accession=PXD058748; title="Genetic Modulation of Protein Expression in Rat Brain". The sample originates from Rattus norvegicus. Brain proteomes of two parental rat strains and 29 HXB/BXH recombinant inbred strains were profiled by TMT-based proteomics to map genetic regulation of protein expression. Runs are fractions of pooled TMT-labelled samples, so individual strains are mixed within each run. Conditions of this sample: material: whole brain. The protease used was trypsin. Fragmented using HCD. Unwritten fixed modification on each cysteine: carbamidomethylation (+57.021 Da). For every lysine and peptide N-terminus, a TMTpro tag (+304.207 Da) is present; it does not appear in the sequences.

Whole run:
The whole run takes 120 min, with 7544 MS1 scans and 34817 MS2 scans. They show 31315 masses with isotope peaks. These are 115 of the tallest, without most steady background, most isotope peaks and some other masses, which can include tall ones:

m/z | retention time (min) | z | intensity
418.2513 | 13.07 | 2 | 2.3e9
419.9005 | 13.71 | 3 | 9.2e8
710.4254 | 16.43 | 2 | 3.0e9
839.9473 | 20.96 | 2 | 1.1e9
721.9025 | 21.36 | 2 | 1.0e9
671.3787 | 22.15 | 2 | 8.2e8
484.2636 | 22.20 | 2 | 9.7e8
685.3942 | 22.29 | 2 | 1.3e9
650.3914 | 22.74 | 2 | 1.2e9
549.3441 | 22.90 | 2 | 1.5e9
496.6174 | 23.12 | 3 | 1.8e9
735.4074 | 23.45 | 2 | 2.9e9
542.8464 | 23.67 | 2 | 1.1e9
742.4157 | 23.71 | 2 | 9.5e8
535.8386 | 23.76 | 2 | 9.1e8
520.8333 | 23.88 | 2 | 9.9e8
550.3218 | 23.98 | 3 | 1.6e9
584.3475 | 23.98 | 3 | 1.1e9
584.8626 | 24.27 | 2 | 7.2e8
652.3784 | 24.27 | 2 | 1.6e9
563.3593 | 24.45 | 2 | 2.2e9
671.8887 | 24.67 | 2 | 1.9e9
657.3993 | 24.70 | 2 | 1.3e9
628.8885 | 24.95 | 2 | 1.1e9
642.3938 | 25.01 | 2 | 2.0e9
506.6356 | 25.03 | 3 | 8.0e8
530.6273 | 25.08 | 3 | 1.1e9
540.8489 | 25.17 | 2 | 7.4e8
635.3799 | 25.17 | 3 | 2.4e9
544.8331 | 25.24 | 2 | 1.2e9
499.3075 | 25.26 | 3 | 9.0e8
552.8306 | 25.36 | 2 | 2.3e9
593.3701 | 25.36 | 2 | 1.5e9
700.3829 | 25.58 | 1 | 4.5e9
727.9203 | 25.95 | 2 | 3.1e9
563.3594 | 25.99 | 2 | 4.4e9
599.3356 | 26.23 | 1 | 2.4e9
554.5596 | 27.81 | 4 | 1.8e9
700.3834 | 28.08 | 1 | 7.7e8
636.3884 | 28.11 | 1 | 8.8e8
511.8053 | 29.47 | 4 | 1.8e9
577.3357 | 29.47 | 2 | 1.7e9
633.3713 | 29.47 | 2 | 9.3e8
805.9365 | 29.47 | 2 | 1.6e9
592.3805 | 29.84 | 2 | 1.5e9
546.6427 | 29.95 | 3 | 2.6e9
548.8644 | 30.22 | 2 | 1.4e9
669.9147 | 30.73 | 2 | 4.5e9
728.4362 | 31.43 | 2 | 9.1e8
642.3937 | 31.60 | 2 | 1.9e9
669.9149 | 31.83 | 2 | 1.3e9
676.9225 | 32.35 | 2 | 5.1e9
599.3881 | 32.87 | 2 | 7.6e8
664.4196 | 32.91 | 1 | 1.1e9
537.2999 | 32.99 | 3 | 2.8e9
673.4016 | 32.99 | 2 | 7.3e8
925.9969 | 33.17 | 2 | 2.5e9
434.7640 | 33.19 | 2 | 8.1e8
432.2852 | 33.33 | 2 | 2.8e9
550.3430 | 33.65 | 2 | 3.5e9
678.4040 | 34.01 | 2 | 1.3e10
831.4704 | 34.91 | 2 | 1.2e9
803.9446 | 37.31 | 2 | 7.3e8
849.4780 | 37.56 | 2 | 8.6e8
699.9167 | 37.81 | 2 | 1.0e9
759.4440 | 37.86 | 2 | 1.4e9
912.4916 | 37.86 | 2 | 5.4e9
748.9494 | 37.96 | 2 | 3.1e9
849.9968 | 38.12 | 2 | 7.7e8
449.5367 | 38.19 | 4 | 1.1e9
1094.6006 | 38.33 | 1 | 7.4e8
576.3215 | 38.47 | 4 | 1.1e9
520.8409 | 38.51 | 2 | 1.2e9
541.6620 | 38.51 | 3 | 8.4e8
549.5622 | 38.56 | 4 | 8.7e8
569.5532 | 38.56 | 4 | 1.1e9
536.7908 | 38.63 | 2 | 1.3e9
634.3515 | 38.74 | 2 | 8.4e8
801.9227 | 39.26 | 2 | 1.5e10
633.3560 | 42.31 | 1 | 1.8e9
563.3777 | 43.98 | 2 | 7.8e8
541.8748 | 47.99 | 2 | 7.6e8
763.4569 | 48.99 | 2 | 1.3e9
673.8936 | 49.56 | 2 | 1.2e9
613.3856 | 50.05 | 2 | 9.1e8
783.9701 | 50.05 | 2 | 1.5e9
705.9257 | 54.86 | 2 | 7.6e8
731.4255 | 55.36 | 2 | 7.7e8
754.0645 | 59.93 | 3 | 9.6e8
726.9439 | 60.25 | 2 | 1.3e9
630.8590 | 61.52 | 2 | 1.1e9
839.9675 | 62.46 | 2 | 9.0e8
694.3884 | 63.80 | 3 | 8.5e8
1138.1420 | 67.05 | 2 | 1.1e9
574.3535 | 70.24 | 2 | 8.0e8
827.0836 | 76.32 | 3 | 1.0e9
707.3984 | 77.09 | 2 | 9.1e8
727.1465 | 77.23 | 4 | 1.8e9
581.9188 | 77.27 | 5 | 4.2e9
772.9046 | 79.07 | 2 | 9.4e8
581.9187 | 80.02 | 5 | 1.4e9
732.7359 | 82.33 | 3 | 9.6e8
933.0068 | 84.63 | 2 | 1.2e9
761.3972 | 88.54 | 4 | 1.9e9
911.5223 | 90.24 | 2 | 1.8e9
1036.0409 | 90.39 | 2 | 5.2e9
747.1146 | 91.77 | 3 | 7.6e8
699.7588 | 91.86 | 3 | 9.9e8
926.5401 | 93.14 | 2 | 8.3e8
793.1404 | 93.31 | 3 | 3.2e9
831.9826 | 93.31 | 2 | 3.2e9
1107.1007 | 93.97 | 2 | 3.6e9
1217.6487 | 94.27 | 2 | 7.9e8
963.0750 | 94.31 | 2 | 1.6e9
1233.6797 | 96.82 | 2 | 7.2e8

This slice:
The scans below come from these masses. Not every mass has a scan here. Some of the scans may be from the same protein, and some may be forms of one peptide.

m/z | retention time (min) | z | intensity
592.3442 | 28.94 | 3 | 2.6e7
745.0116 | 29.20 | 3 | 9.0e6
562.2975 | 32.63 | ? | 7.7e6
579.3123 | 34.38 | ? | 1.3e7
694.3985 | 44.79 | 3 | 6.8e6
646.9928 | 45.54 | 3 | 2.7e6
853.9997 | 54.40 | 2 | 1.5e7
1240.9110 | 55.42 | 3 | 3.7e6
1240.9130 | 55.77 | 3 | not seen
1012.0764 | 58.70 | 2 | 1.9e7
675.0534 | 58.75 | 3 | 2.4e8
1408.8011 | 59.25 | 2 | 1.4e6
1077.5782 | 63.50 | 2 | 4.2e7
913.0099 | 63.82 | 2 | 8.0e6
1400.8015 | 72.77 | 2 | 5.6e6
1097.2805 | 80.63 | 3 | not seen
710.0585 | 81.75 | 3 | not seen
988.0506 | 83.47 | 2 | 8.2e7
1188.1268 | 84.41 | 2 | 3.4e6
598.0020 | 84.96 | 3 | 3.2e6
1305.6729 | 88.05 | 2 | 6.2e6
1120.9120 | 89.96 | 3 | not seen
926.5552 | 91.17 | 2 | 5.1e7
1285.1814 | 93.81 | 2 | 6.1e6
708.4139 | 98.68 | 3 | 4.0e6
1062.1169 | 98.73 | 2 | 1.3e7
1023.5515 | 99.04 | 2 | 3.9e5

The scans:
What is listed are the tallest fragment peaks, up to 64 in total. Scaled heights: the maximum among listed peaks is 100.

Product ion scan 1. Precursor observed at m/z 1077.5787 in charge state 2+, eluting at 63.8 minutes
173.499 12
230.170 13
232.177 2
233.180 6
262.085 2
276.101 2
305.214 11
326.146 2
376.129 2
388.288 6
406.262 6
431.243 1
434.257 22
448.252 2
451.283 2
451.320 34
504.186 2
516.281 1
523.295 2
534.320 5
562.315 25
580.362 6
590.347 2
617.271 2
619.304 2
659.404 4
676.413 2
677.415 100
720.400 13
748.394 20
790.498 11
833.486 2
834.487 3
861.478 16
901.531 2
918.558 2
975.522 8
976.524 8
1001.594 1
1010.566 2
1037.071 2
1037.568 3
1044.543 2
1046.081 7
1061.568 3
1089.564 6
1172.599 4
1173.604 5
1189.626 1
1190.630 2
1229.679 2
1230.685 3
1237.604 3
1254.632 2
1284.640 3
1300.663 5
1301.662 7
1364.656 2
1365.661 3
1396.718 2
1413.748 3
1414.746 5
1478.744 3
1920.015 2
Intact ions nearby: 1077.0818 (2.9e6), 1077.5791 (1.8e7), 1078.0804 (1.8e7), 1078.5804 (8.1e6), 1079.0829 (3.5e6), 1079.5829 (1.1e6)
Labelled peaks: 677.415: y3, 451.320: y1, 562.315: b2, 434.257: b1, 748.394: b3, 861.478: b4, 720.400: a3, 305.214: whole tag, 790.498: y4, 976.524: b5 isotope, 975.522: b5, 1301.662: b8-CH4SO isotope, 406.262: a1, 1089.564: b6, 580.362: y2, 534.320: a2, 1300.663: b8-CH4SO, 1173.604: b7-CH4SO isotope, 659.404: y3-H2O, 1172.599: b7-CH4SO, 1061.568: a6, 1413.748: b9-CH4SO, 1365.661: b8 isotope, 1364.656: b8, 918.558: y5, 504.186: internal NNM(+15.99)Q, 276.101: internal M(+15.99)Q, 1229.679: y8-CH4SO, 901.531: y5-NH3, 833.486: a4, 262.085: internal NM(+15.99), 376.129: internal NNM(+15.99), 1001.594: y6-CH4SO
What it could be:
1) EQWLNNM(+15.99)QIPEK [0.99]
From: Spectrin beta chain (Sptbn1, A6JQC5)

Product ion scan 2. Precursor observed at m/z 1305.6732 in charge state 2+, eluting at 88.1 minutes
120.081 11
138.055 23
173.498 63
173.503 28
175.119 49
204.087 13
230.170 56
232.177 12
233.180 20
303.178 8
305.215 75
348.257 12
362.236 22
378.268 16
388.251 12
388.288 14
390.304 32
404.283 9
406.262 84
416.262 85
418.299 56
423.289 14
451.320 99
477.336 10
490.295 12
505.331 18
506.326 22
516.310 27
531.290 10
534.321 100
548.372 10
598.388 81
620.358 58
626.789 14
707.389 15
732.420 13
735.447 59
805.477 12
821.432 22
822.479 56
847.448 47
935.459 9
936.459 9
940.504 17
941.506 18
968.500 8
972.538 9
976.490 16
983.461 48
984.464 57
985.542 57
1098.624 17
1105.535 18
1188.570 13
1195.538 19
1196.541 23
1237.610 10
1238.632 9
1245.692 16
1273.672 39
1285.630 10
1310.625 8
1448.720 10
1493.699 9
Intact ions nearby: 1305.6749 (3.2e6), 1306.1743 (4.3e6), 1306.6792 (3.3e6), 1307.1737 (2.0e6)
Labelled peaks: 534.321: b2, 451.320: y1, 406.262: b1, 598.388: y2, 305.215: whole tag, 735.447: y3, 985.542: y5, 822.479: y4, 847.448: b5, 1273.672: precursor-CH4SO++, 516.310: b2-H2O, 506.326: a2, 1105.535: b7, 1098.624: y6, 976.490: b6, 378.268: a1, 1245.692: y7, 1188.570: b8-CH4SO, 732.420: b4, 120.081: imm. F, 1448.720: b10-CH4SO
What it could be:
1) TQPTDEEM(+15.99)LFIYSHFK [0.99]
From: Acyl-CoA-binding protein (Dbi, P11030)

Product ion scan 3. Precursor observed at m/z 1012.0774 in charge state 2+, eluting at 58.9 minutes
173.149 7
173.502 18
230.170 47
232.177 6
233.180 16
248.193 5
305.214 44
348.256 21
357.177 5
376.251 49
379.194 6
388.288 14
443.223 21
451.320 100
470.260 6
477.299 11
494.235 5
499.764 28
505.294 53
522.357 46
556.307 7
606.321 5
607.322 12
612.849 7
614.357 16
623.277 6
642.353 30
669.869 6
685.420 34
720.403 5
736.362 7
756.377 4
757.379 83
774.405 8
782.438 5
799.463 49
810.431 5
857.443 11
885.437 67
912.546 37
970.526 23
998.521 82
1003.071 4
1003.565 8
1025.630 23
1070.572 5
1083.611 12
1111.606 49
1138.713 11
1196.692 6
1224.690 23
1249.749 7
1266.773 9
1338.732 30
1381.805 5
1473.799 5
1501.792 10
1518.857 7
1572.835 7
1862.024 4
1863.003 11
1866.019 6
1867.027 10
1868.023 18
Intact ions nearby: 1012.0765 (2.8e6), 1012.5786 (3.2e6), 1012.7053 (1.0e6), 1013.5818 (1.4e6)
Labelled peaks: 451.320: y1, 757.379: b4, 998.521: b6, 885.437: b5, 505.294: b2, 799.463: y4, 1111.606: b7, 376.251: b1, 522.357: y2, 305.214: whole tag, 912.546: y5, 685.420: y3, 642.353: b3, 1338.732: b9, 499.764: b6++, 970.526: a6, 1224.690: b8, 1025.630: y6, 348.256: a1, 614.357: a3, 1083.611: a7, 477.299: a2, 857.443: a5, 1138.713: y7, 1501.792: b10, 1266.773: y8, 1003.565: precursor-NH3++, 612.849: b8++, 1572.835: b11, 1518.857: y10, 1249.749: y8-NH3, 556.307: b7++, 669.869: b9++, 1196.692: a8, 470.260: internal DQLL, 494.235: internal HDQL, 1381.805: y9, 782.438: y4-NH3, 1473.799: a10, 357.177: internal DQL, 1003.071: precursor-H2O++
What it could be:
1) AEHDQLLLNYAK [0.99]
From: Lamin-B1 (Lmnb1, P70615)

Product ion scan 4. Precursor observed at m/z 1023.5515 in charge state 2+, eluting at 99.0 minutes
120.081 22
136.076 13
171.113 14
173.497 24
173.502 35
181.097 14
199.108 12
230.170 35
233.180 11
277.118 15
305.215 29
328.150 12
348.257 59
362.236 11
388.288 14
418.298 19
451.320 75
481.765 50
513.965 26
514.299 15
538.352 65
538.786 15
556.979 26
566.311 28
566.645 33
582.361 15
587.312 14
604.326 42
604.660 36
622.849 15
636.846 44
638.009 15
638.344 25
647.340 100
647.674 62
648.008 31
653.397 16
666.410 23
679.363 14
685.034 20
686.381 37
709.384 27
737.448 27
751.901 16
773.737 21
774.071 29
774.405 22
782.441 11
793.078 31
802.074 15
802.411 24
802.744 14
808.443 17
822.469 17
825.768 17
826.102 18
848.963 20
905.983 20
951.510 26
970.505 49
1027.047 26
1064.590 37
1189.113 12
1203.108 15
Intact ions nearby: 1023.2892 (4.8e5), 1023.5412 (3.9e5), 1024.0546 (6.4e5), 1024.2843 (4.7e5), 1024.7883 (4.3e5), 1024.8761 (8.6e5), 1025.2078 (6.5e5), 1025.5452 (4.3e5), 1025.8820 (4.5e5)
Labelled peaks: 451.320: y1, 305.215: whole tag, 709.384: b4, 951.510: b6, 638.344: b3, 120.081: imm. F, 822.469: b5, 653.397: y3, 582.361: y2, 362.236: b1, 782.441: y4
What it could be:
1) GFEALEALEEAMK [0.90]
From: Poly [ADP-ribose] polymerase (Parp3, A0A8I5ZLL0)

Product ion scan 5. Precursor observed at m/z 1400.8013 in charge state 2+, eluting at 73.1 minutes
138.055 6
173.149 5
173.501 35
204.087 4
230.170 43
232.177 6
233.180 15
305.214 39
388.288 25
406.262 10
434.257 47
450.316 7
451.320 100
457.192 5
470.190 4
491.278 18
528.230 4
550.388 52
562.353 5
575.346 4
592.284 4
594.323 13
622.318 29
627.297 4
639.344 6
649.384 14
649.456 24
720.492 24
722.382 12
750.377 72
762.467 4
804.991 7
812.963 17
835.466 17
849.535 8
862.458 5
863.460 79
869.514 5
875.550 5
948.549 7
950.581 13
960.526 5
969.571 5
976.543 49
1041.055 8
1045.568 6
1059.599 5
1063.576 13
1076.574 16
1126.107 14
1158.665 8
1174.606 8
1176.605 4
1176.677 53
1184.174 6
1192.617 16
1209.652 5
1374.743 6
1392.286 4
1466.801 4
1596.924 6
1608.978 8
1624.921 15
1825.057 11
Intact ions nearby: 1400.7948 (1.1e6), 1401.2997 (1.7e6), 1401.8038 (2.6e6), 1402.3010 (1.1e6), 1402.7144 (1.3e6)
Labelled peaks: 451.320: y1, 863.460: b5, 750.377: b4, 1176.677: y8, 550.388: y2, 976.543: b6, 434.257: b1, 305.214: whole tag, 622.318: b3, 720.492: y4, 649.456: y3, 491.278: b2, 812.963: b9++, 835.466: a5, 1192.617: b8, 1076.574: b14++, 1624.921: b9, 649.384: internal SEK, 1126.107: b15++, 950.581: y6, 594.323: a3, 1063.576: b7, 722.382: a4, 1825.057: y11, 406.262: a1, 849.535: y5, 1041.055: b13++, 1174.606: b8-H2O, 1608.978: y9, 1158.665: y8-H2O, 804.991: y9++, 948.549: a6, 1184.174: y16++, 1596.924: a9, 1045.568: b7-H2O, 869.514: y10++, 562.353: internal EK, 457.192: internal PETE, 969.571: y12++, 528.230: internal PETEA, 627.297: internal PETEAV, 1392.286: precursor-NH3++, 762.467: internal ISEK
What it could be:
1) EGMQLISEKPETEAVVK [0.99]
From: Spectrin beta chain (Sptbn1, A6JQC5)

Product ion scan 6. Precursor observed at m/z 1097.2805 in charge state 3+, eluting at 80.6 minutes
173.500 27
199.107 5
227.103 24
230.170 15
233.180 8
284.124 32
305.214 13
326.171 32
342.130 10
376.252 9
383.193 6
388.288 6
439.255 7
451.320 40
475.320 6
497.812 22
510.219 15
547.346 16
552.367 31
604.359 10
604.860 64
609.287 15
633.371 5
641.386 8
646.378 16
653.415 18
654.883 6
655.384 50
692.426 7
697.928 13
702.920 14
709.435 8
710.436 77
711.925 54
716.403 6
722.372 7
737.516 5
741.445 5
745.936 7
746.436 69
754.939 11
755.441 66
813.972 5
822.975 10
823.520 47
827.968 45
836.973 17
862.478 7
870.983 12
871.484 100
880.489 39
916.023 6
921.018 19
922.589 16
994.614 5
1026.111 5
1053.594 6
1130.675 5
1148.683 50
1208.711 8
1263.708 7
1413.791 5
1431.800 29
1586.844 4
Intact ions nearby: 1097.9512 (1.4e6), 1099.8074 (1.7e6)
Labelled peaks: 871.484: b10-H2O++, 710.436: y4, 746.436: b8-H2O++, 755.441: b8++, 604.860: b5++, 711.925: b7++, 1148.683: y8, 655.384: b6++, 823.520: y5, 827.968: b9-H2O++, 451.320: y1, 880.489: b10++, 284.124: internal PAD, 326.171: internal PEV, 552.367: y2, 1431.800: y11, 227.103: internal PE, 497.812: b3++, 921.018: b11-H2O++, 653.415: y3, 836.973: b9++, 922.589: y6, 646.378: b6-H2O++, 547.346: b4++, 609.287: internal PADPEV, 510.219: internal PADPE, 702.920: b7-H2O++, 305.214: whole tag, 342.130: internal DPE, 1208.711: b5, 439.255: internal PEVL, 692.426: y4-H2O, 1263.708: y9, 716.403: y11++, 383.193: internal VPAD, 737.516: b1, 199.107: internal PE-CO, 994.614: b3, 1413.791: y11-H2O, 1130.675: y8-H2O
What it could be:
1) KQEVDTLSYSVPADPEVLGTTK [0.99]
From: Breast carcinoma-amplified sequence 1 homolog (Bcas1, Q3ZB98)

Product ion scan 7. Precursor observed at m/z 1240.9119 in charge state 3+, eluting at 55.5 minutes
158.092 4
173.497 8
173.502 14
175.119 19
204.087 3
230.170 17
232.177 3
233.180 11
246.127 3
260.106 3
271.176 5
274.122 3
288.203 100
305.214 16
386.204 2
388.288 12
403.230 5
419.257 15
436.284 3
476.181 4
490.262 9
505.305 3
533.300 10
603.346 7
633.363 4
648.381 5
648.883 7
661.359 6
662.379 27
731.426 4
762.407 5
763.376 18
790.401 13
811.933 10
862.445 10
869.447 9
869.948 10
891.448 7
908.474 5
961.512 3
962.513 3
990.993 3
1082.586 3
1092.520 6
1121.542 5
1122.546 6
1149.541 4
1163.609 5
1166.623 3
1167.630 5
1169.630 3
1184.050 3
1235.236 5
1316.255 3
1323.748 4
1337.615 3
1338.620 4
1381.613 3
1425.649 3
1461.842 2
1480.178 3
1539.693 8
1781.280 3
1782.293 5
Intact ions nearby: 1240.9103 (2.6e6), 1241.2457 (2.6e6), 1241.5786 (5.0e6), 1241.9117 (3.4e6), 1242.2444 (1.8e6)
Labelled peaks: 288.203: y2, 662.379: b6++, 175.119: y1, 763.376: y6, 305.214: whole tag, 419.257: b1, 790.401: b4, 862.445: y7, 533.300: b2, 869.948: b10++ isotope, 811.933: b9++, 490.262: y4, 869.447: b10++, 891.448: b5, 603.346: y5, 1122.546: y9 isotope, 661.359: b3, 271.176: y2-NH3, 403.230: y3, 1235.236: precursor-NH3+++, 762.407: a4, 1121.542: y9, 158.092: y1-NH3, 1323.748: b6, 1338.620: y11 isotope, 476.181: internal SECV, 633.363: a3, 990.993: b12++, 962.513: y8 isotope, 961.512: y8, 260.106: internal CV, 1337.615: y11, 1184.050: b16-NH3++, 505.305: a2, 274.122: internal CL, 246.127: internal CL-CO, 386.204: y3-NH3
What it could be:
1) NNQETKPSDDENSDNSSECVVCLSDLR [0.99]
From: E3 ubiquitin-protein ligase MGRN1 (Mgrn1, Q5XIQ4)

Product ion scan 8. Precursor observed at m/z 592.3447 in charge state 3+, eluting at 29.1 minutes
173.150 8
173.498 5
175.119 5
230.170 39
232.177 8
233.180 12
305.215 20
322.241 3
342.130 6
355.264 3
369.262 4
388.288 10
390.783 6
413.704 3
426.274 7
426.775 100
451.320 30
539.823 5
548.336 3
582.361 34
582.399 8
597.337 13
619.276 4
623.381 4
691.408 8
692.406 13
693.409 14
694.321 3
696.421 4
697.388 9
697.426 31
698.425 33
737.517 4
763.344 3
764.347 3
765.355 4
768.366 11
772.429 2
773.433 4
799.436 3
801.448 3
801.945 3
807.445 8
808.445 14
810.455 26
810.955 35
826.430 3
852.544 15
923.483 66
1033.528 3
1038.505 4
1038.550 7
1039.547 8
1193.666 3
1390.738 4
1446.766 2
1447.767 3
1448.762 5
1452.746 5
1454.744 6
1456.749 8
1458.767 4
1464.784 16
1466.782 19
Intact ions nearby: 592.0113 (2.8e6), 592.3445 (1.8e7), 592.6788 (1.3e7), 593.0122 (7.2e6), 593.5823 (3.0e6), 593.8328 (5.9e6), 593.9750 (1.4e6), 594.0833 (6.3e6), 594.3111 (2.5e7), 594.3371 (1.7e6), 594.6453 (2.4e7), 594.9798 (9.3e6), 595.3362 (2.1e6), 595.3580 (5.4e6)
Labelled peaks: 426.775: b2++, 923.483: y5, 582.361: y2, 451.320: y1, 305.215: whole tag, 852.544: b2, 597.337: b5++, 697.388: y3, 342.130: internal DPE, 539.823: b4++, 1038.505: y6, 369.262: b1++, 737.517: b1, 1193.666: b5, 826.430: y4
What it could be:
1) KDPEDMK [0.99]
From: a variant or close relative of Breast carcinoma-amplified sequence 1 homolog (Bcas1, Q3ZB98)

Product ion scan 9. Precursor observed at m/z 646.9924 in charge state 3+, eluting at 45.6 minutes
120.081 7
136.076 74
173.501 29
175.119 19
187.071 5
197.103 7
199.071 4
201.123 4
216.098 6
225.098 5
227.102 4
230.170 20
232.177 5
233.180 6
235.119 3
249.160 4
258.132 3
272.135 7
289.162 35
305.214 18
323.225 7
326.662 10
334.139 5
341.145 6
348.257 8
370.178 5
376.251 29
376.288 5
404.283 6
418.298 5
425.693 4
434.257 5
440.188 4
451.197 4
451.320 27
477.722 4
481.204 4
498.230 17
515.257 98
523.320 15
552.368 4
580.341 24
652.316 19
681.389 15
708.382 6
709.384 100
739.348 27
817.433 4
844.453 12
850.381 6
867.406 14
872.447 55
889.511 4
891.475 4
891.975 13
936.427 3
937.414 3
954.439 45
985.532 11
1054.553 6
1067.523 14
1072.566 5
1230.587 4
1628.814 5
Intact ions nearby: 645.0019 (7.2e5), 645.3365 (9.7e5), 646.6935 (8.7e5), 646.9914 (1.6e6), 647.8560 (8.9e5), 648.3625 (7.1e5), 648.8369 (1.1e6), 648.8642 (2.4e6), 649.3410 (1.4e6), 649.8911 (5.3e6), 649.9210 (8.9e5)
Labelled peaks: 709.384: b4, 515.257: y4, 136.076: imm. Y, 872.447: b5, 954.439: y8, 289.162: y2, 376.251: b1, 739.348: y6, 580.341: b3, 175.119: y1, 652.316: y5, 305.214: whole tag, 498.230: y4-NH3, 681.389: a4, 523.320: b2, 867.406: y7, 1067.523: y9, 844.453: a5, 985.532: b6, 326.662: y5++, 348.257: a1, 272.135: y2-NH3, 197.103: internal SH-CO, 120.081: imm. F, 341.145: internal PEN, 1054.553: b7-H2O, 216.098: internal SQ, 850.381: y7-NH3, 370.178: y6++, 225.098: internal SH, 334.139: internal FGE, 187.071: internal GE, 1072.566: b7, 440.188: internal SQSH, 451.197: internal SHPE, 425.693: y7-NH3++, 1230.587: y10, 227.102: internal PE, 201.123: internal LS, 477.722: y8++, 936.427: y8-H2O, 235.119: internal HP, 258.132: y4++, 937.414: y8-NH3
What it could be:
1) AFGEYLSQSHPENR [0.99]
From: NMDA receptor synaptonuclear signaling and neuronal migration factor (Nsmf, Q9EPI6)

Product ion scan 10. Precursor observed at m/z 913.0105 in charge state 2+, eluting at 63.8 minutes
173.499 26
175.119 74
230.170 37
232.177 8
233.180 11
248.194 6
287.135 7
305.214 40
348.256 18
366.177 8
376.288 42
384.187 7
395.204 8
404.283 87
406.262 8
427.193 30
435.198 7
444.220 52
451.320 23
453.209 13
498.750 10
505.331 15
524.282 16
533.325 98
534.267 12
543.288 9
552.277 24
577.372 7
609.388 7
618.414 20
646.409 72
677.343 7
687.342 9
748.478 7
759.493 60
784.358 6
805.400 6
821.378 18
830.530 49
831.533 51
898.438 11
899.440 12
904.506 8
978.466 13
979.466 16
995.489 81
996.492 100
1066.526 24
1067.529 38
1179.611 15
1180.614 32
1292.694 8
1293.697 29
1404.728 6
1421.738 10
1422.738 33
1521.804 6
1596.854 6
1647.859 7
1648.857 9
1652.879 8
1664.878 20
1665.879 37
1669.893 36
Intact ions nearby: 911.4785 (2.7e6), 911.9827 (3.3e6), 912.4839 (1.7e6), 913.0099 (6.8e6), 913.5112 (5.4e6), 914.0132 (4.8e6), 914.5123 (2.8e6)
Labelled peaks: 996.492: y10 isotope, 533.325: b2, 404.283: b1, 995.489: y10, 175.119: y1, 646.409: b3, 759.493: b4, 444.220: y4, 831.533: b5 isotope, 830.530: b5, 376.288: a1, 305.214: whole tag, 427.193: y4-NH3, 552.277: internal PPNGSV, 1066.526: y11, 618.414: a3, 979.466: y10-NH3 isotope, 1179.611: y12, 505.331: a2, 978.466: y10-NH3, 453.209: internal PPNGS, 898.438: y9, 1421.738: y14, 543.288: y5, 687.342: y7, 366.177: internal PPNG, 1292.694: y13, 784.358: y8-NH3
What it could be:
1) VEILAPPNGSVPGDR [0.99]
From: Aminoacyl tRNA synthetase complex-interacting multifunctional protein 1 (Aimp1, Q4G079)

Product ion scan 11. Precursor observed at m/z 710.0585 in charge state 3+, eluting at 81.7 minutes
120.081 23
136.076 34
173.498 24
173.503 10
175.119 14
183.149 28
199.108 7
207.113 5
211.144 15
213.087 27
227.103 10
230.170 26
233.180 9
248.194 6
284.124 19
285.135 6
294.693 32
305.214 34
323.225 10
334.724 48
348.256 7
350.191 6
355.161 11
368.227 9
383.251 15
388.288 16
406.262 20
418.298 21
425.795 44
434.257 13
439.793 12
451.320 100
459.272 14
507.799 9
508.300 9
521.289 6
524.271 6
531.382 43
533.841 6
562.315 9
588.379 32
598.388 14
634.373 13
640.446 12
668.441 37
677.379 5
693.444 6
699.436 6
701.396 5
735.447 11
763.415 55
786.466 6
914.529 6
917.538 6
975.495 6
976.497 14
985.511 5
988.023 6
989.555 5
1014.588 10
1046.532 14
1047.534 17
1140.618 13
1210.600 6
Labelled peaks: 451.320: y1, 763.415: b4, 136.076: imm. Y, 305.214: whole tag, 588.379: y2, 294.693: y2++, 120.081: imm. F, 406.262: a1, 284.124: internal PDA, 1047.534: b7 isotope, 1046.532: b7, 634.373: b3, 434.257: b1, 735.447: y3, 368.227: y3++, 521.289: b2, 975.495: b6
What it could be:
1) ESLEPDAYALFHK [0.99]
From: RBR-type E3 ubiquitin transferase (Rnf31, E9PU29)

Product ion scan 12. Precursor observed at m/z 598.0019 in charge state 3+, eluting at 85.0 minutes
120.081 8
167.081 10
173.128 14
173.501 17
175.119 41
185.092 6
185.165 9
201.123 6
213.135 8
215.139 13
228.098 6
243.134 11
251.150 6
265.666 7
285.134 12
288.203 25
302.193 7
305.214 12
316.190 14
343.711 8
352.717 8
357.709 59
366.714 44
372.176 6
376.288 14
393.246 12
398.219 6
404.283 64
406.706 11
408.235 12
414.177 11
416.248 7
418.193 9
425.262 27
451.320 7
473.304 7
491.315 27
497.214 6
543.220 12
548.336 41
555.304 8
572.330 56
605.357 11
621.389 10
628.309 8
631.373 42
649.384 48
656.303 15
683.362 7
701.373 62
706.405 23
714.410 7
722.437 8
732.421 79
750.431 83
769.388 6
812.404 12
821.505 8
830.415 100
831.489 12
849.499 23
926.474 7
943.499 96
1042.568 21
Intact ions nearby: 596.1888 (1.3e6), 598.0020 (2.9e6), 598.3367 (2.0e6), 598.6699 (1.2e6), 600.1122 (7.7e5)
Labelled peaks: 830.415: y6, 943.499: y7, 750.431: b5, 732.421: b5-H2O, 404.283: b1, 701.373: y5, 572.330: y4, 649.384: b4, 631.373: b4-H2O, 548.336: b3, 175.119: y1, 491.315: b2, 425.262: y3, 288.203: y2, 849.499: b6, 1042.568: y8, 173.128: internal TV-CO, 376.288: a1, 215.139: internal LE-CO, 831.489: b6-H2O, 408.235: y3-NH3, 285.134: internal FH, 543.220: internal EEFH, 305.214: whole tag, 812.404: y6-H2O, 414.177: internal EFH, 243.134: internal LE, 406.706: y6-H2O++, 621.389: a4, 555.304: y4-NH3, 120.081: imm. F, 213.135: y3++, 722.437: a5, 821.505: a6, 683.362: y5-H2O, 473.304: b2-H2O, 926.474: y7-NH3, 372.176: internal LEE, 201.123: internal TV, 251.150: internal HI, 398.219: internal FHI
What it could be:
1) VSGTTVLEEFHIR [0.99]
From: Muscular LMNA-interacting protein (Mlip, A0A096MK47)

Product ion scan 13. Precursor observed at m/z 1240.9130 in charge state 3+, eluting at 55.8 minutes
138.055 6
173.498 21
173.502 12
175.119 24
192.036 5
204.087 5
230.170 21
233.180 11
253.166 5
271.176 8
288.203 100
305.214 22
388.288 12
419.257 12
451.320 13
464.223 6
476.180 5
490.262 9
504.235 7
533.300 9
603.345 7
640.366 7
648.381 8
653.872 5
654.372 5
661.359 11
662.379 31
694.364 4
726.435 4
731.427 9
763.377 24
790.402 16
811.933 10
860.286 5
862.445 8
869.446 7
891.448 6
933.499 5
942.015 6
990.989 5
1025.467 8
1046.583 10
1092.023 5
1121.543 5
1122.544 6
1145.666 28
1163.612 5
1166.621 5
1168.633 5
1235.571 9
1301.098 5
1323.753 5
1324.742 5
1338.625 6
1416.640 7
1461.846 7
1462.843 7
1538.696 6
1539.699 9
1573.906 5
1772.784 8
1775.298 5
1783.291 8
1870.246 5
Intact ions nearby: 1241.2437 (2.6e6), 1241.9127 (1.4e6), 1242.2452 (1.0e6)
The same precursor as scan 7 and at about the same time. Shared peaks include scan 7's b12++, y1, y2, y4, y5, y6, y7 and y9.
Labelled peaks: 288.203: y2, 662.379: b6++, 175.119: y1, 763.377: y6, 305.214: whole tag, 790.402: b4, 419.257: b1, 661.359: b3, 811.933: b9++, 1539.699: y13 isotope, 533.300: b2, 490.262: y4, 271.176: y2-NH3, 862.445: y7, 603.345: y5, 869.446: b10++, 891.448: b5, 1122.544: y9 isotope, 1538.696: y13, 1092.023: b14++, 654.372: b6-NH3++ isotope, 990.989: b12++, 653.872: b6-NH3++, 476.180: internal SECV, 1323.753: b6, 1121.543: y9
What it could be:
1) NNQETKPSDDENSDNSSECVVCLSDLR [0.99]
From: E3 ubiquitin-protein ligase MGRN1 (Mgrn1, Q5XIQ4)

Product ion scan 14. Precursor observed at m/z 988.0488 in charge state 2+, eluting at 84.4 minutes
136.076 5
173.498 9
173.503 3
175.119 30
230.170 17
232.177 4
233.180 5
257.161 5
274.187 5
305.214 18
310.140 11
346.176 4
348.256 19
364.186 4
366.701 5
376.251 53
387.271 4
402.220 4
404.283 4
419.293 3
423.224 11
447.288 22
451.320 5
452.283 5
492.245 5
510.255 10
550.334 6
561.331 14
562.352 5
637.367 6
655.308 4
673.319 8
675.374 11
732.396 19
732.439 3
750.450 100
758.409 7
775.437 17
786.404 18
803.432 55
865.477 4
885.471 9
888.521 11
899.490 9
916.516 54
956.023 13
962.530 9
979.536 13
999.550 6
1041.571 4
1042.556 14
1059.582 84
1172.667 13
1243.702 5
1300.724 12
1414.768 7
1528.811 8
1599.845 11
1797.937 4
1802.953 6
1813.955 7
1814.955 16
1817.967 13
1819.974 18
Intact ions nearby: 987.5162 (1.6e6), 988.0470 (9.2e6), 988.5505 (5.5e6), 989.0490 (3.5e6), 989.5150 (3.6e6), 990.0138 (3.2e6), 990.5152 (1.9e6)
Labelled peaks: 750.450: y6, 1059.582: y9, 803.432: b6, 916.516: b7, 376.251: b1, 175.119: y1, 447.288: b2, 348.256: a1, 732.396: b5, 786.404: b6-NH3, 305.214: whole tag, 775.437: a6, 561.331: b3, 1042.556: y9-NH3, 979.536: precursor-NH3++, 1172.667: y10, 1300.724: y12, 423.224: internal LPPD, 888.521: a7, 675.374: b4, 310.140: internal PPD, 1599.845: y15, 510.255: internal PPDLS, 962.530: y8, 899.490: b7-NH3, 1528.811: y14, 673.319: internal PPDLSY, 1414.768: y13, 637.367: y5, 550.334: y4, 1243.702: y11, 257.161: y2-NH3, 274.187: y2, 136.076: imm. Y, 364.186: internal LSY, 865.477: y7, 346.176: internal LSY-H2O, 387.271: y3, 1041.571: y9-H2O, 419.293: a2, 732.439: y6-H2O
What it could be:
1) AANNGALPPDLSYIVR [0.99]
From: Cytochrome c-1 (Cyc1, D3ZFQ8)

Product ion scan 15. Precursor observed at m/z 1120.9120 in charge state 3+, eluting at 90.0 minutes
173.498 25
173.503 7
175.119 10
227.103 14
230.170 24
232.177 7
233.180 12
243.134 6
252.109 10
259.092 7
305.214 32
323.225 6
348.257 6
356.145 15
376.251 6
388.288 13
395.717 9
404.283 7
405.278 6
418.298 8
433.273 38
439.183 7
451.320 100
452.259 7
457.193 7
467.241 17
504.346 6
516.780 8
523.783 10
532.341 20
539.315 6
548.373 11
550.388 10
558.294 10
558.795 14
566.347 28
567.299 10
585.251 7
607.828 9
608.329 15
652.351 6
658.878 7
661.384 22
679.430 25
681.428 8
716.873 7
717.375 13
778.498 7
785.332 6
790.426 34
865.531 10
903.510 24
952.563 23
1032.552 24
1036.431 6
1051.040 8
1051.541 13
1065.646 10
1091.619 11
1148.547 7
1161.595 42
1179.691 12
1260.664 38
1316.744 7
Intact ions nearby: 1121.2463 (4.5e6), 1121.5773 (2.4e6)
Labelled peaks: 451.320: y1, 1161.595: b7, 433.273: b1, 1260.664: b8, 790.426: b4, 305.214: whole tag, 566.347: y2, 679.430: y3, 1032.552: b6, 903.510: b5, 952.563: y6, 661.384: b3, 532.341: b2, 356.145: internal PEE, 227.103: internal PE, 1051.541: y16++ isotope, 1179.691: y8, 1065.646: y7, 865.531: y5, 252.109: internal HN, 1051.040: y16++, 778.498: y4, 457.193: internal PEET, 1148.547: b17++, 658.878: y9++, 1316.744: y9, 585.251: internal PEETQ, 259.092: internal EE, 243.134: internal EL, 504.346: a2, 405.278: a1
What it could be:
1) QVEELEEVPEETQAEHNLSSVLDK [0.99]
From: F-actin monooxygenase (Mical3, A0A8I6A4K7)

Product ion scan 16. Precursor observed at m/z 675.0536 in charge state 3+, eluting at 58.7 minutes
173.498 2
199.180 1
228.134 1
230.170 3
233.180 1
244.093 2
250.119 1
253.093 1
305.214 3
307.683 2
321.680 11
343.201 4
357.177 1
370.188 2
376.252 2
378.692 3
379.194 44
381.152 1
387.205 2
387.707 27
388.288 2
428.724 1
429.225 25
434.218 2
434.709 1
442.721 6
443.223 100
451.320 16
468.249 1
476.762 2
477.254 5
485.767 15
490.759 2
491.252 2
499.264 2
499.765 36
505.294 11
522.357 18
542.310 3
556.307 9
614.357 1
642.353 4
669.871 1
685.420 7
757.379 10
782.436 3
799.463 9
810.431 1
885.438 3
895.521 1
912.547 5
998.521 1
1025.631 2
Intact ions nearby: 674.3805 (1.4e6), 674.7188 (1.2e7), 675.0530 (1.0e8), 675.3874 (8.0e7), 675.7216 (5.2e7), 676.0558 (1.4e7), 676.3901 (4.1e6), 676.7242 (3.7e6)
Same neutral mass as scan 3, at another charge and at about the same time. Shared peaks include that scan's b7++, b9++, y1, y2, y3, y4, y5 and y6.
Labelled peaks: 443.223: b5++, 379.194: b4++, 499.765: b6++, 522.357: y2, 451.320: y1, 505.294: b2, 321.680: b3++, 757.379: b4, 556.307: b7++, 799.463: y4, 685.420: y3, 912.547: y5, 642.353: b3, 305.214: whole tag, 885.438: b5, 782.436: y4-NH3, 434.218: b5-H2O++, 244.093: internal DQ, 491.252: b6-NH3++, 376.252: b1, 490.759: b6-H2O++, 370.188: b4-H2O++, 1025.631: y6, 998.521: b6, 614.357: a3, 895.521: y5-NH3, 357.177: internal DQL, 434.709: b5-NH3++, 228.134: internal LN, 253.093: internal HD, 669.871: b9++, 381.152: internal HDQ
What it could be:
1) AEHDQLLLNYAK [0.99]
From: Lamin-B1 (Lmnb1, P70615)

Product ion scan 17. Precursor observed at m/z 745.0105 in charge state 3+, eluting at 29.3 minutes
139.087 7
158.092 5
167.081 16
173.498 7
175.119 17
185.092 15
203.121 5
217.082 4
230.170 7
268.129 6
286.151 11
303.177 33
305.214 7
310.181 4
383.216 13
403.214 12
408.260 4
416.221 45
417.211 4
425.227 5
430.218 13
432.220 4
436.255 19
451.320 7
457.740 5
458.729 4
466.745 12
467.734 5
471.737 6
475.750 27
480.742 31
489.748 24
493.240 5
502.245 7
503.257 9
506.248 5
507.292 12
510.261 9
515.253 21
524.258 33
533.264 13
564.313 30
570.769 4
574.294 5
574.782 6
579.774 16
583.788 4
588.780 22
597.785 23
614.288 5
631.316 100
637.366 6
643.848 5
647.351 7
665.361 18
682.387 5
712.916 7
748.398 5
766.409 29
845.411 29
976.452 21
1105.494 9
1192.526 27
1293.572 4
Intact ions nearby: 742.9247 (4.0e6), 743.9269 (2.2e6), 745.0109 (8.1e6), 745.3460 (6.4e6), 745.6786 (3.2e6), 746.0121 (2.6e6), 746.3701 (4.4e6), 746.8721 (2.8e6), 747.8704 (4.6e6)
Labelled peaks: 631.316: y6, 303.177: y2, 564.313: b3, 436.255: b1, 665.361: b4, 175.119: y1, 507.292: b2, 286.151: y2-NH3, 503.257: y4, 305.214: whole tag, 647.351: b4-H2O, 637.366: a4, 574.294: y5, 614.288: y6-NH3, 158.092: y1-NH3, 432.220: y3, 408.260: a1
What it could be:
1) MAGTMETSEM(+15.99)VNGAAEQR [0.65]
2) MAGTM(+15.99)ETSEMVNGAAEQR [0.35]
From: Spectrin beta chain (Sptbn1, A6JQC5)

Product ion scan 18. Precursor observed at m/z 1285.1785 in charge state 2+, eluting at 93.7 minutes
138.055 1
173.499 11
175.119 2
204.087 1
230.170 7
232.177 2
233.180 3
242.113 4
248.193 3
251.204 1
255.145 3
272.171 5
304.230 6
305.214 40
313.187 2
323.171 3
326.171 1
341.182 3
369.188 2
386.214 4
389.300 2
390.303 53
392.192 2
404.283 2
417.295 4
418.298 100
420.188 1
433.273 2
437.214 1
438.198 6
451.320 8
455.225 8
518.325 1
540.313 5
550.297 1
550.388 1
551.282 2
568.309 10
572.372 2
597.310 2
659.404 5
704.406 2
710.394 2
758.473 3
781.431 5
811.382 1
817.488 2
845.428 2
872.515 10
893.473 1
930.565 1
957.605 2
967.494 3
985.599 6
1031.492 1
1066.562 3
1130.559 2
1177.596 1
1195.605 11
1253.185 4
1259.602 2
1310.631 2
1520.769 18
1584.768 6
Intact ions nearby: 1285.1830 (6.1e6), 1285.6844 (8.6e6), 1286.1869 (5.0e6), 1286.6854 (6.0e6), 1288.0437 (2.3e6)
Labelled peaks: 418.298: b1, 390.303: a1, 305.214: whole tag, 1520.769: y14-CH4SO, 1195.605: y11-CH4SO, 872.515: b6, 568.309: internal PGSVNI, 455.225: internal PGSVN, 985.599: b7, 1584.768: y14, 659.404: b4, 781.431: y7-CH4SO, 272.171: y2, 242.113: internal PGS, 1253.185: precursor-CH4SO++, 386.214: y3, 967.494: y9-CH4SO, 341.182: internal PGSV, 1066.562: y10-CH4SO, 255.145: y2-NH3, 758.473: b5, 957.605: a7, 572.372: b3, 313.187: internal ALQ, 175.119: y1, 1259.602: y11, 369.188: y3-NH3, 1130.559: y10, 710.394: y6-CH4SO, 845.428: y7, 1310.631: y12-CH4SO, 597.310: y5-CH4SO, 326.171: internal PLD, 1031.492: y9
What it could be:
1) IPGSVNIPLDEVGEALQM(+15.99)NPR [0.99]
From: Thiosulfate sulfurtransferase like domain containing 3 (Tstd3, A0ABK0LHM8)

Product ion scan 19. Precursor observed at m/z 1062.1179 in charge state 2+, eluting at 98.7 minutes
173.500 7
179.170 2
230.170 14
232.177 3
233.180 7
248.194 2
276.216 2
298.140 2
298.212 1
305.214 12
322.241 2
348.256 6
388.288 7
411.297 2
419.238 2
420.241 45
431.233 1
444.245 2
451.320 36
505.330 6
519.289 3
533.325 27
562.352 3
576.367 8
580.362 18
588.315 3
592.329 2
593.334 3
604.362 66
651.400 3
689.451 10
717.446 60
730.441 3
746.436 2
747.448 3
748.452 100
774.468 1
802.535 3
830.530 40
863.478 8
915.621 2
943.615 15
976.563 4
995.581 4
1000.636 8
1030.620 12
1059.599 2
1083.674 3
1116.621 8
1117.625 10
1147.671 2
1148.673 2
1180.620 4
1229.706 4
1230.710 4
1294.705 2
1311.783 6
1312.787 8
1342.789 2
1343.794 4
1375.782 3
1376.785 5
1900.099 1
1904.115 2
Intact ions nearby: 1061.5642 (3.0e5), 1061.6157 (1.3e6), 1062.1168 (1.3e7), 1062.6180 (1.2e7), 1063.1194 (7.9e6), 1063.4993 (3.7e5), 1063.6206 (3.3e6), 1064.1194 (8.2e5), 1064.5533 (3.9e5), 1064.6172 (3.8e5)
Labelled peaks: 748.452: y4, 604.362: b3, 717.446: b4, 420.241: b1, 830.530: b5, 451.320: y1, 533.325: b2, 580.362: y2, 943.615: b6, 305.214: whole tag, 689.451: a4, 1117.625: y8-CH4SO isotope, 1312.787: b10-CH4SO isotope, 1000.636: b7, 863.478: y5, 576.367: a3, 1116.621: y8-CH4SO, 505.330: a2, 1311.783: b10-CH4SO, 1230.710: y9-CH4SO isotope, 976.563: y6, 1343.794: y10-CH4SO isotope, 1229.706: y9-CH4SO, 1180.620: y8, 802.535: a5, 651.400: y3, 1083.674: b8-CH4SO, 562.352: y2-H2O, 1375.782: b10, 730.441: y4-H2O, 1342.789: y10-CH4SO, 1059.599: y7-CH4SO, 1148.673: b8 isotope, 1147.671: b8, 298.140: internal PAE, 915.621: a6, 411.297: internal LAIL, 431.233: internal LLGM(+15.99), 298.212: internal LAI
What it could be:
1) DLAILLGM(+15.99)LDPAEK [0.99]
From: Peroxiredoxin-6 (Prdx6, O35244)

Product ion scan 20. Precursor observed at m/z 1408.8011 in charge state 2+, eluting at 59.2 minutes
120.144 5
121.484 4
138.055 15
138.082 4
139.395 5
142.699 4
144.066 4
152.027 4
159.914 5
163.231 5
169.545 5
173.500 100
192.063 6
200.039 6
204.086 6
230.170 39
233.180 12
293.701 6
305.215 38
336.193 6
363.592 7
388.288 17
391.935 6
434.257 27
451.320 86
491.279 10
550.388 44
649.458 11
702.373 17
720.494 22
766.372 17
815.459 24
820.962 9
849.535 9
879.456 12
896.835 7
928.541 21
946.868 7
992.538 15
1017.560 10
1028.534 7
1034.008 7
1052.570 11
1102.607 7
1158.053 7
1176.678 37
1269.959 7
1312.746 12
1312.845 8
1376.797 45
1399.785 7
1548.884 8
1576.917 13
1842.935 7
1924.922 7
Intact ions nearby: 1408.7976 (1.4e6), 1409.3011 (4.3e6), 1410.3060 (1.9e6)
Compared with scan 5, the neutral mass is about 16.00 Da heavier. Shared peaks include that scan's b1, b2, y1, y2, y3, y4, y5 and y8. Moved by the same mass, divided by the ion's charge: scan 5's b4 to 766.372, b5 to 879.456, b6 to 992.538, b9++ to 820.962.
Labelled peaks: 451.320: y1, 1376.797: precursor-CH4SO++, 550.388: y2, 305.215: whole tag, 1176.678: y8, 434.257: b1, 815.459: b5-CH4SO, 720.494: y4, 928.541: b6-CH4SO, 702.373: b4-CH4SO, 766.372: b4, 992.538: b6, 1576.917: b9-CH4SO, 879.456: b5, 649.458: y3, 491.279: b2, 849.535: y5, 820.962: b9++, 1399.785: precursor-H2O++
What it could be:
1) EGM(+15.99)QLISEKPETEAVVK [0.99]
From: Spectrin beta chain (Sptbn1, A6JQC5)

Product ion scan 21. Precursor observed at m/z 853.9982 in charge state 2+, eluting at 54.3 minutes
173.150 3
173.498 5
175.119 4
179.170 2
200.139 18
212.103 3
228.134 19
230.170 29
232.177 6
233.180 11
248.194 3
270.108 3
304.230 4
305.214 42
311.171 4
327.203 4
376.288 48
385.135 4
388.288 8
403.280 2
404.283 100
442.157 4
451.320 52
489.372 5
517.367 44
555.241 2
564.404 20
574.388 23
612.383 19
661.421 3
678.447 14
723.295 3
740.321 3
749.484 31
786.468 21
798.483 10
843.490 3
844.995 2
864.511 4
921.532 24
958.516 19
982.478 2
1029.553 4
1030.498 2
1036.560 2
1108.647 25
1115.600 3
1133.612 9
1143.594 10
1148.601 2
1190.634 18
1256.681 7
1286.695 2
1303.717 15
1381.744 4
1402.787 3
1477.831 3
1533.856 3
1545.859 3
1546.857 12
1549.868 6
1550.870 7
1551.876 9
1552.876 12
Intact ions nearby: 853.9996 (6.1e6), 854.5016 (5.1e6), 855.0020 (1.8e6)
Labelled peaks: 404.283: b1, 451.320: y1, 376.288: a1, 517.367: b2, 305.214: whole tag, 749.484: y4, 921.532: y6, 574.388: b3, 786.468: b5, 564.404: y2, 228.134: internal NL, 958.516: b7, 1190.634: y9, 200.139: internal NL-CO, 1303.717: y10, 678.447: y3, 1143.594: b9, 1133.612: y8, 1256.681: b10, 489.372: a2, 1029.553: b8, 385.135: internal PDGD, 864.511: y5, 270.108: internal GPD, 1115.600: y8-H2O, 661.421: y3-NH3, 843.490: b6, 844.995: precursor-H2O++, 1286.695: y10-NH3, 1036.560: y7
What it could be:
1) VLGPDGDANLK [0.99]
From: Plasma protease C1 inhibitor (Serping1, Q6P734)

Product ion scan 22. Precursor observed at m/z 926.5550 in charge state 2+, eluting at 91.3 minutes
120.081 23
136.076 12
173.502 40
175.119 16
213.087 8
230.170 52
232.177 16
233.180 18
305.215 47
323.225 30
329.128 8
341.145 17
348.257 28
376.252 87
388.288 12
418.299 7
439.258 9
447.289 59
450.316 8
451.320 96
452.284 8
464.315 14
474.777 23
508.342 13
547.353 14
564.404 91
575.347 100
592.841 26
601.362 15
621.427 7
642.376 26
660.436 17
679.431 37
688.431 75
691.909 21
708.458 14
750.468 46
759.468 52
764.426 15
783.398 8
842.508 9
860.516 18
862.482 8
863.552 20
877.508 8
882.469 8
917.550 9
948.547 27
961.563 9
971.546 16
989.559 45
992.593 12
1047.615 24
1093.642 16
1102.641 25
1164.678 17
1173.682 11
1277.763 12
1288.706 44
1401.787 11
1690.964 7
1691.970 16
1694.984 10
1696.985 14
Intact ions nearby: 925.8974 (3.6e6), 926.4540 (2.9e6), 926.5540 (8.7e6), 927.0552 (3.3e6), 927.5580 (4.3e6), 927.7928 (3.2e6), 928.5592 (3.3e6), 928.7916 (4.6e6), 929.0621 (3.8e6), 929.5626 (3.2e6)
Labelled peaks: 575.347: b3, 451.320: y1, 564.404: y2, 376.252: b1, 688.431: b4, 447.289: b2, 759.468: b5, 305.215: whole tag, 750.468: y4, 989.559: b7, 1288.706: b10, 679.431: y3, 348.257: a1, 1102.641: b8, 863.552: y5, 860.516: b6, 660.436: a4, 1164.678: y8, 1093.642: y7, 971.546: b7-H2O, 547.353: a3, 992.593: y6, 1277.763: y9, 1173.682: b9, 1401.787: b11, 917.550: precursor-H2O++, 961.563: a7, 842.508: b6-H2O
What it could be:
1) AAQLATEIADIK [0.99]
From: Early endosome antigen 1 (Eea1, A0A8I6AIN6)

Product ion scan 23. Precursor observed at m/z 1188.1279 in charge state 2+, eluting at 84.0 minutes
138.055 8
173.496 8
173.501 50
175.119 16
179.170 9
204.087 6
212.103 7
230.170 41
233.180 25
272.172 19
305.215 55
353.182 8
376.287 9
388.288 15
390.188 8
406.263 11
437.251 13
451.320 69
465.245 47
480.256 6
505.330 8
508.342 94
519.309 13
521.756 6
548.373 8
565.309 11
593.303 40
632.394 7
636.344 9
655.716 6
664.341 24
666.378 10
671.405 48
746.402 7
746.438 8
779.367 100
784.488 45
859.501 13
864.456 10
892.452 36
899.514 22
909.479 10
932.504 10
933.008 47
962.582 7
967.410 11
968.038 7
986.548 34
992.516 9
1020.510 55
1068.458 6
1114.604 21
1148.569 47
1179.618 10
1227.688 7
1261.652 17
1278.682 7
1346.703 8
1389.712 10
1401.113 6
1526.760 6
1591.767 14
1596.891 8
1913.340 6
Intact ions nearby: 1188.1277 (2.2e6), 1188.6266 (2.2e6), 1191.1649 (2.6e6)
Labelled peaks: 779.367: b4, 508.342: y2, 451.320: y1, 1020.510: b6, 305.215: whole tag, 671.405: y3, 1148.569: b7, 465.245: b1, 784.488: y4, 593.303: b2, 892.452: b5, 986.548: y6, 664.341: b3, 899.514: y5, 1114.604: y7, 1261.652: b8, 1591.767: b11, 437.251: a1, 565.309: a2, 1389.712: b9, 1179.618: precursor-NH3++, 864.456: a5, 636.344: a3, 992.516: a6, 1596.891: y11, 1227.688: y8
What it could be:
1) CQADLQQLQSDLYGK [0.99]
From: Early endosome antigen 1 (Eea1, A0A8I6AIN6)

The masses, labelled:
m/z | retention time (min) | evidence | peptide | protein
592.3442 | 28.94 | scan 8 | KDPEDMK | a variant or close relative of Bcas1
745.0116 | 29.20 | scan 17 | MAGTMETSEM(+15.99)VNGAAEQR (site uncertain) | Sptbn1
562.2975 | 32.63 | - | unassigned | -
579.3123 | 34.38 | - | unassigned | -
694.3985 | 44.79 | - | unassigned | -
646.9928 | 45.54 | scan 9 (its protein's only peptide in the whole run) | AFGEYLSQSHPENR | Nsmf (rests on one peptide)
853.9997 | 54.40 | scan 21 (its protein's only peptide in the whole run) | VLGPDGDANLK | Serping1 (rests on one peptide)
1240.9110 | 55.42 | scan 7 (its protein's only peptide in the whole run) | NNQETKPSDDENSDNSSECVVCLSDLR | Mgrn1 (rests on one peptide)
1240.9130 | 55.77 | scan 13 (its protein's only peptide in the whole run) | NNQETKPSDDENSDNSSECVVCLSDLR | Mgrn1 (rests on one peptide)
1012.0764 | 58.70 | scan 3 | AEHDQLLLNYAK | Lmnb1
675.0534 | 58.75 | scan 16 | AEHDQLLLNYAK | Lmnb1
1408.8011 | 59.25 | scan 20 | EGM(+15.99)QLISEKPETEAVVK | Sptbn1
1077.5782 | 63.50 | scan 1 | EQWLNNM(+15.99)QIPEK | Sptbn1
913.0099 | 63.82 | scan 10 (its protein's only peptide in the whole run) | VEILAPPNGSVPGDR | Aimp1 (rests on one peptide)
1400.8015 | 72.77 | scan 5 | EGMQLISEKPETEAVVK | Sptbn1
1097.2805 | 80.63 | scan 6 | KQEVDTLSYSVPADPEVLGTTK | Bcas1
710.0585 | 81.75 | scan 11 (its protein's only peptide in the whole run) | ESLEPDAYALFHK | Rnf31 (rests on one peptide)
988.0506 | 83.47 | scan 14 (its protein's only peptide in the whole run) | AANNGALPPDLSYIVR | Cyc1 (rests on one peptide)
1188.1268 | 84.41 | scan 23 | CQADLQQLQSDLYGK | Eea1
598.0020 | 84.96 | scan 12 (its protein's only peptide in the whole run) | VSGTTVLEEFHIR | Mlip (rests on one peptide)
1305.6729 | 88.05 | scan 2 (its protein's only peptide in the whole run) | TQPTDEEM(+15.99)LFIYSHFK | Dbi (rests on one peptide)
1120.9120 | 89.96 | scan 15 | QVEELEEVPEETQAEHNLSSVLDK | Mical3
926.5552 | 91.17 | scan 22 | AAQLATEIADIK | Eea1
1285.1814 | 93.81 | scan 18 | IPGSVNIPLDEVGEALQM(+15.99)NPR | Tstd3
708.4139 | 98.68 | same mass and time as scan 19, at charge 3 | DLAILLGM(+15.99)LDPAEK | Prdx6
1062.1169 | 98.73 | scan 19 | DLAILLGM(+15.99)LDPAEK | Prdx6
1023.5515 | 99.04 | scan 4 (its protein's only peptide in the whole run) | GFEALEALEEAMK | Parp3 (rests on one peptide)

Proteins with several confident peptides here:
- Scans 1, 5, 17 and 20: 3 peptides of Spectrin beta chain (Sptbn1, A6JQC5). These scans cover residues 869-880, 1336-1352 and 2140-2157 of its 2363 residues.
- Scans 6 and 8: 2 peptides of Breast carcinoma-amplified sequence 1 homolog (Bcas1, Q3ZB98) or of its close relatives.
- Scans 22 and 23: 2 peptides of Early endosome antigen 1 (Eea1, A0A8I6AIN6). These scans cover residues 312-323 and 1171-1185 of its 1558 residues.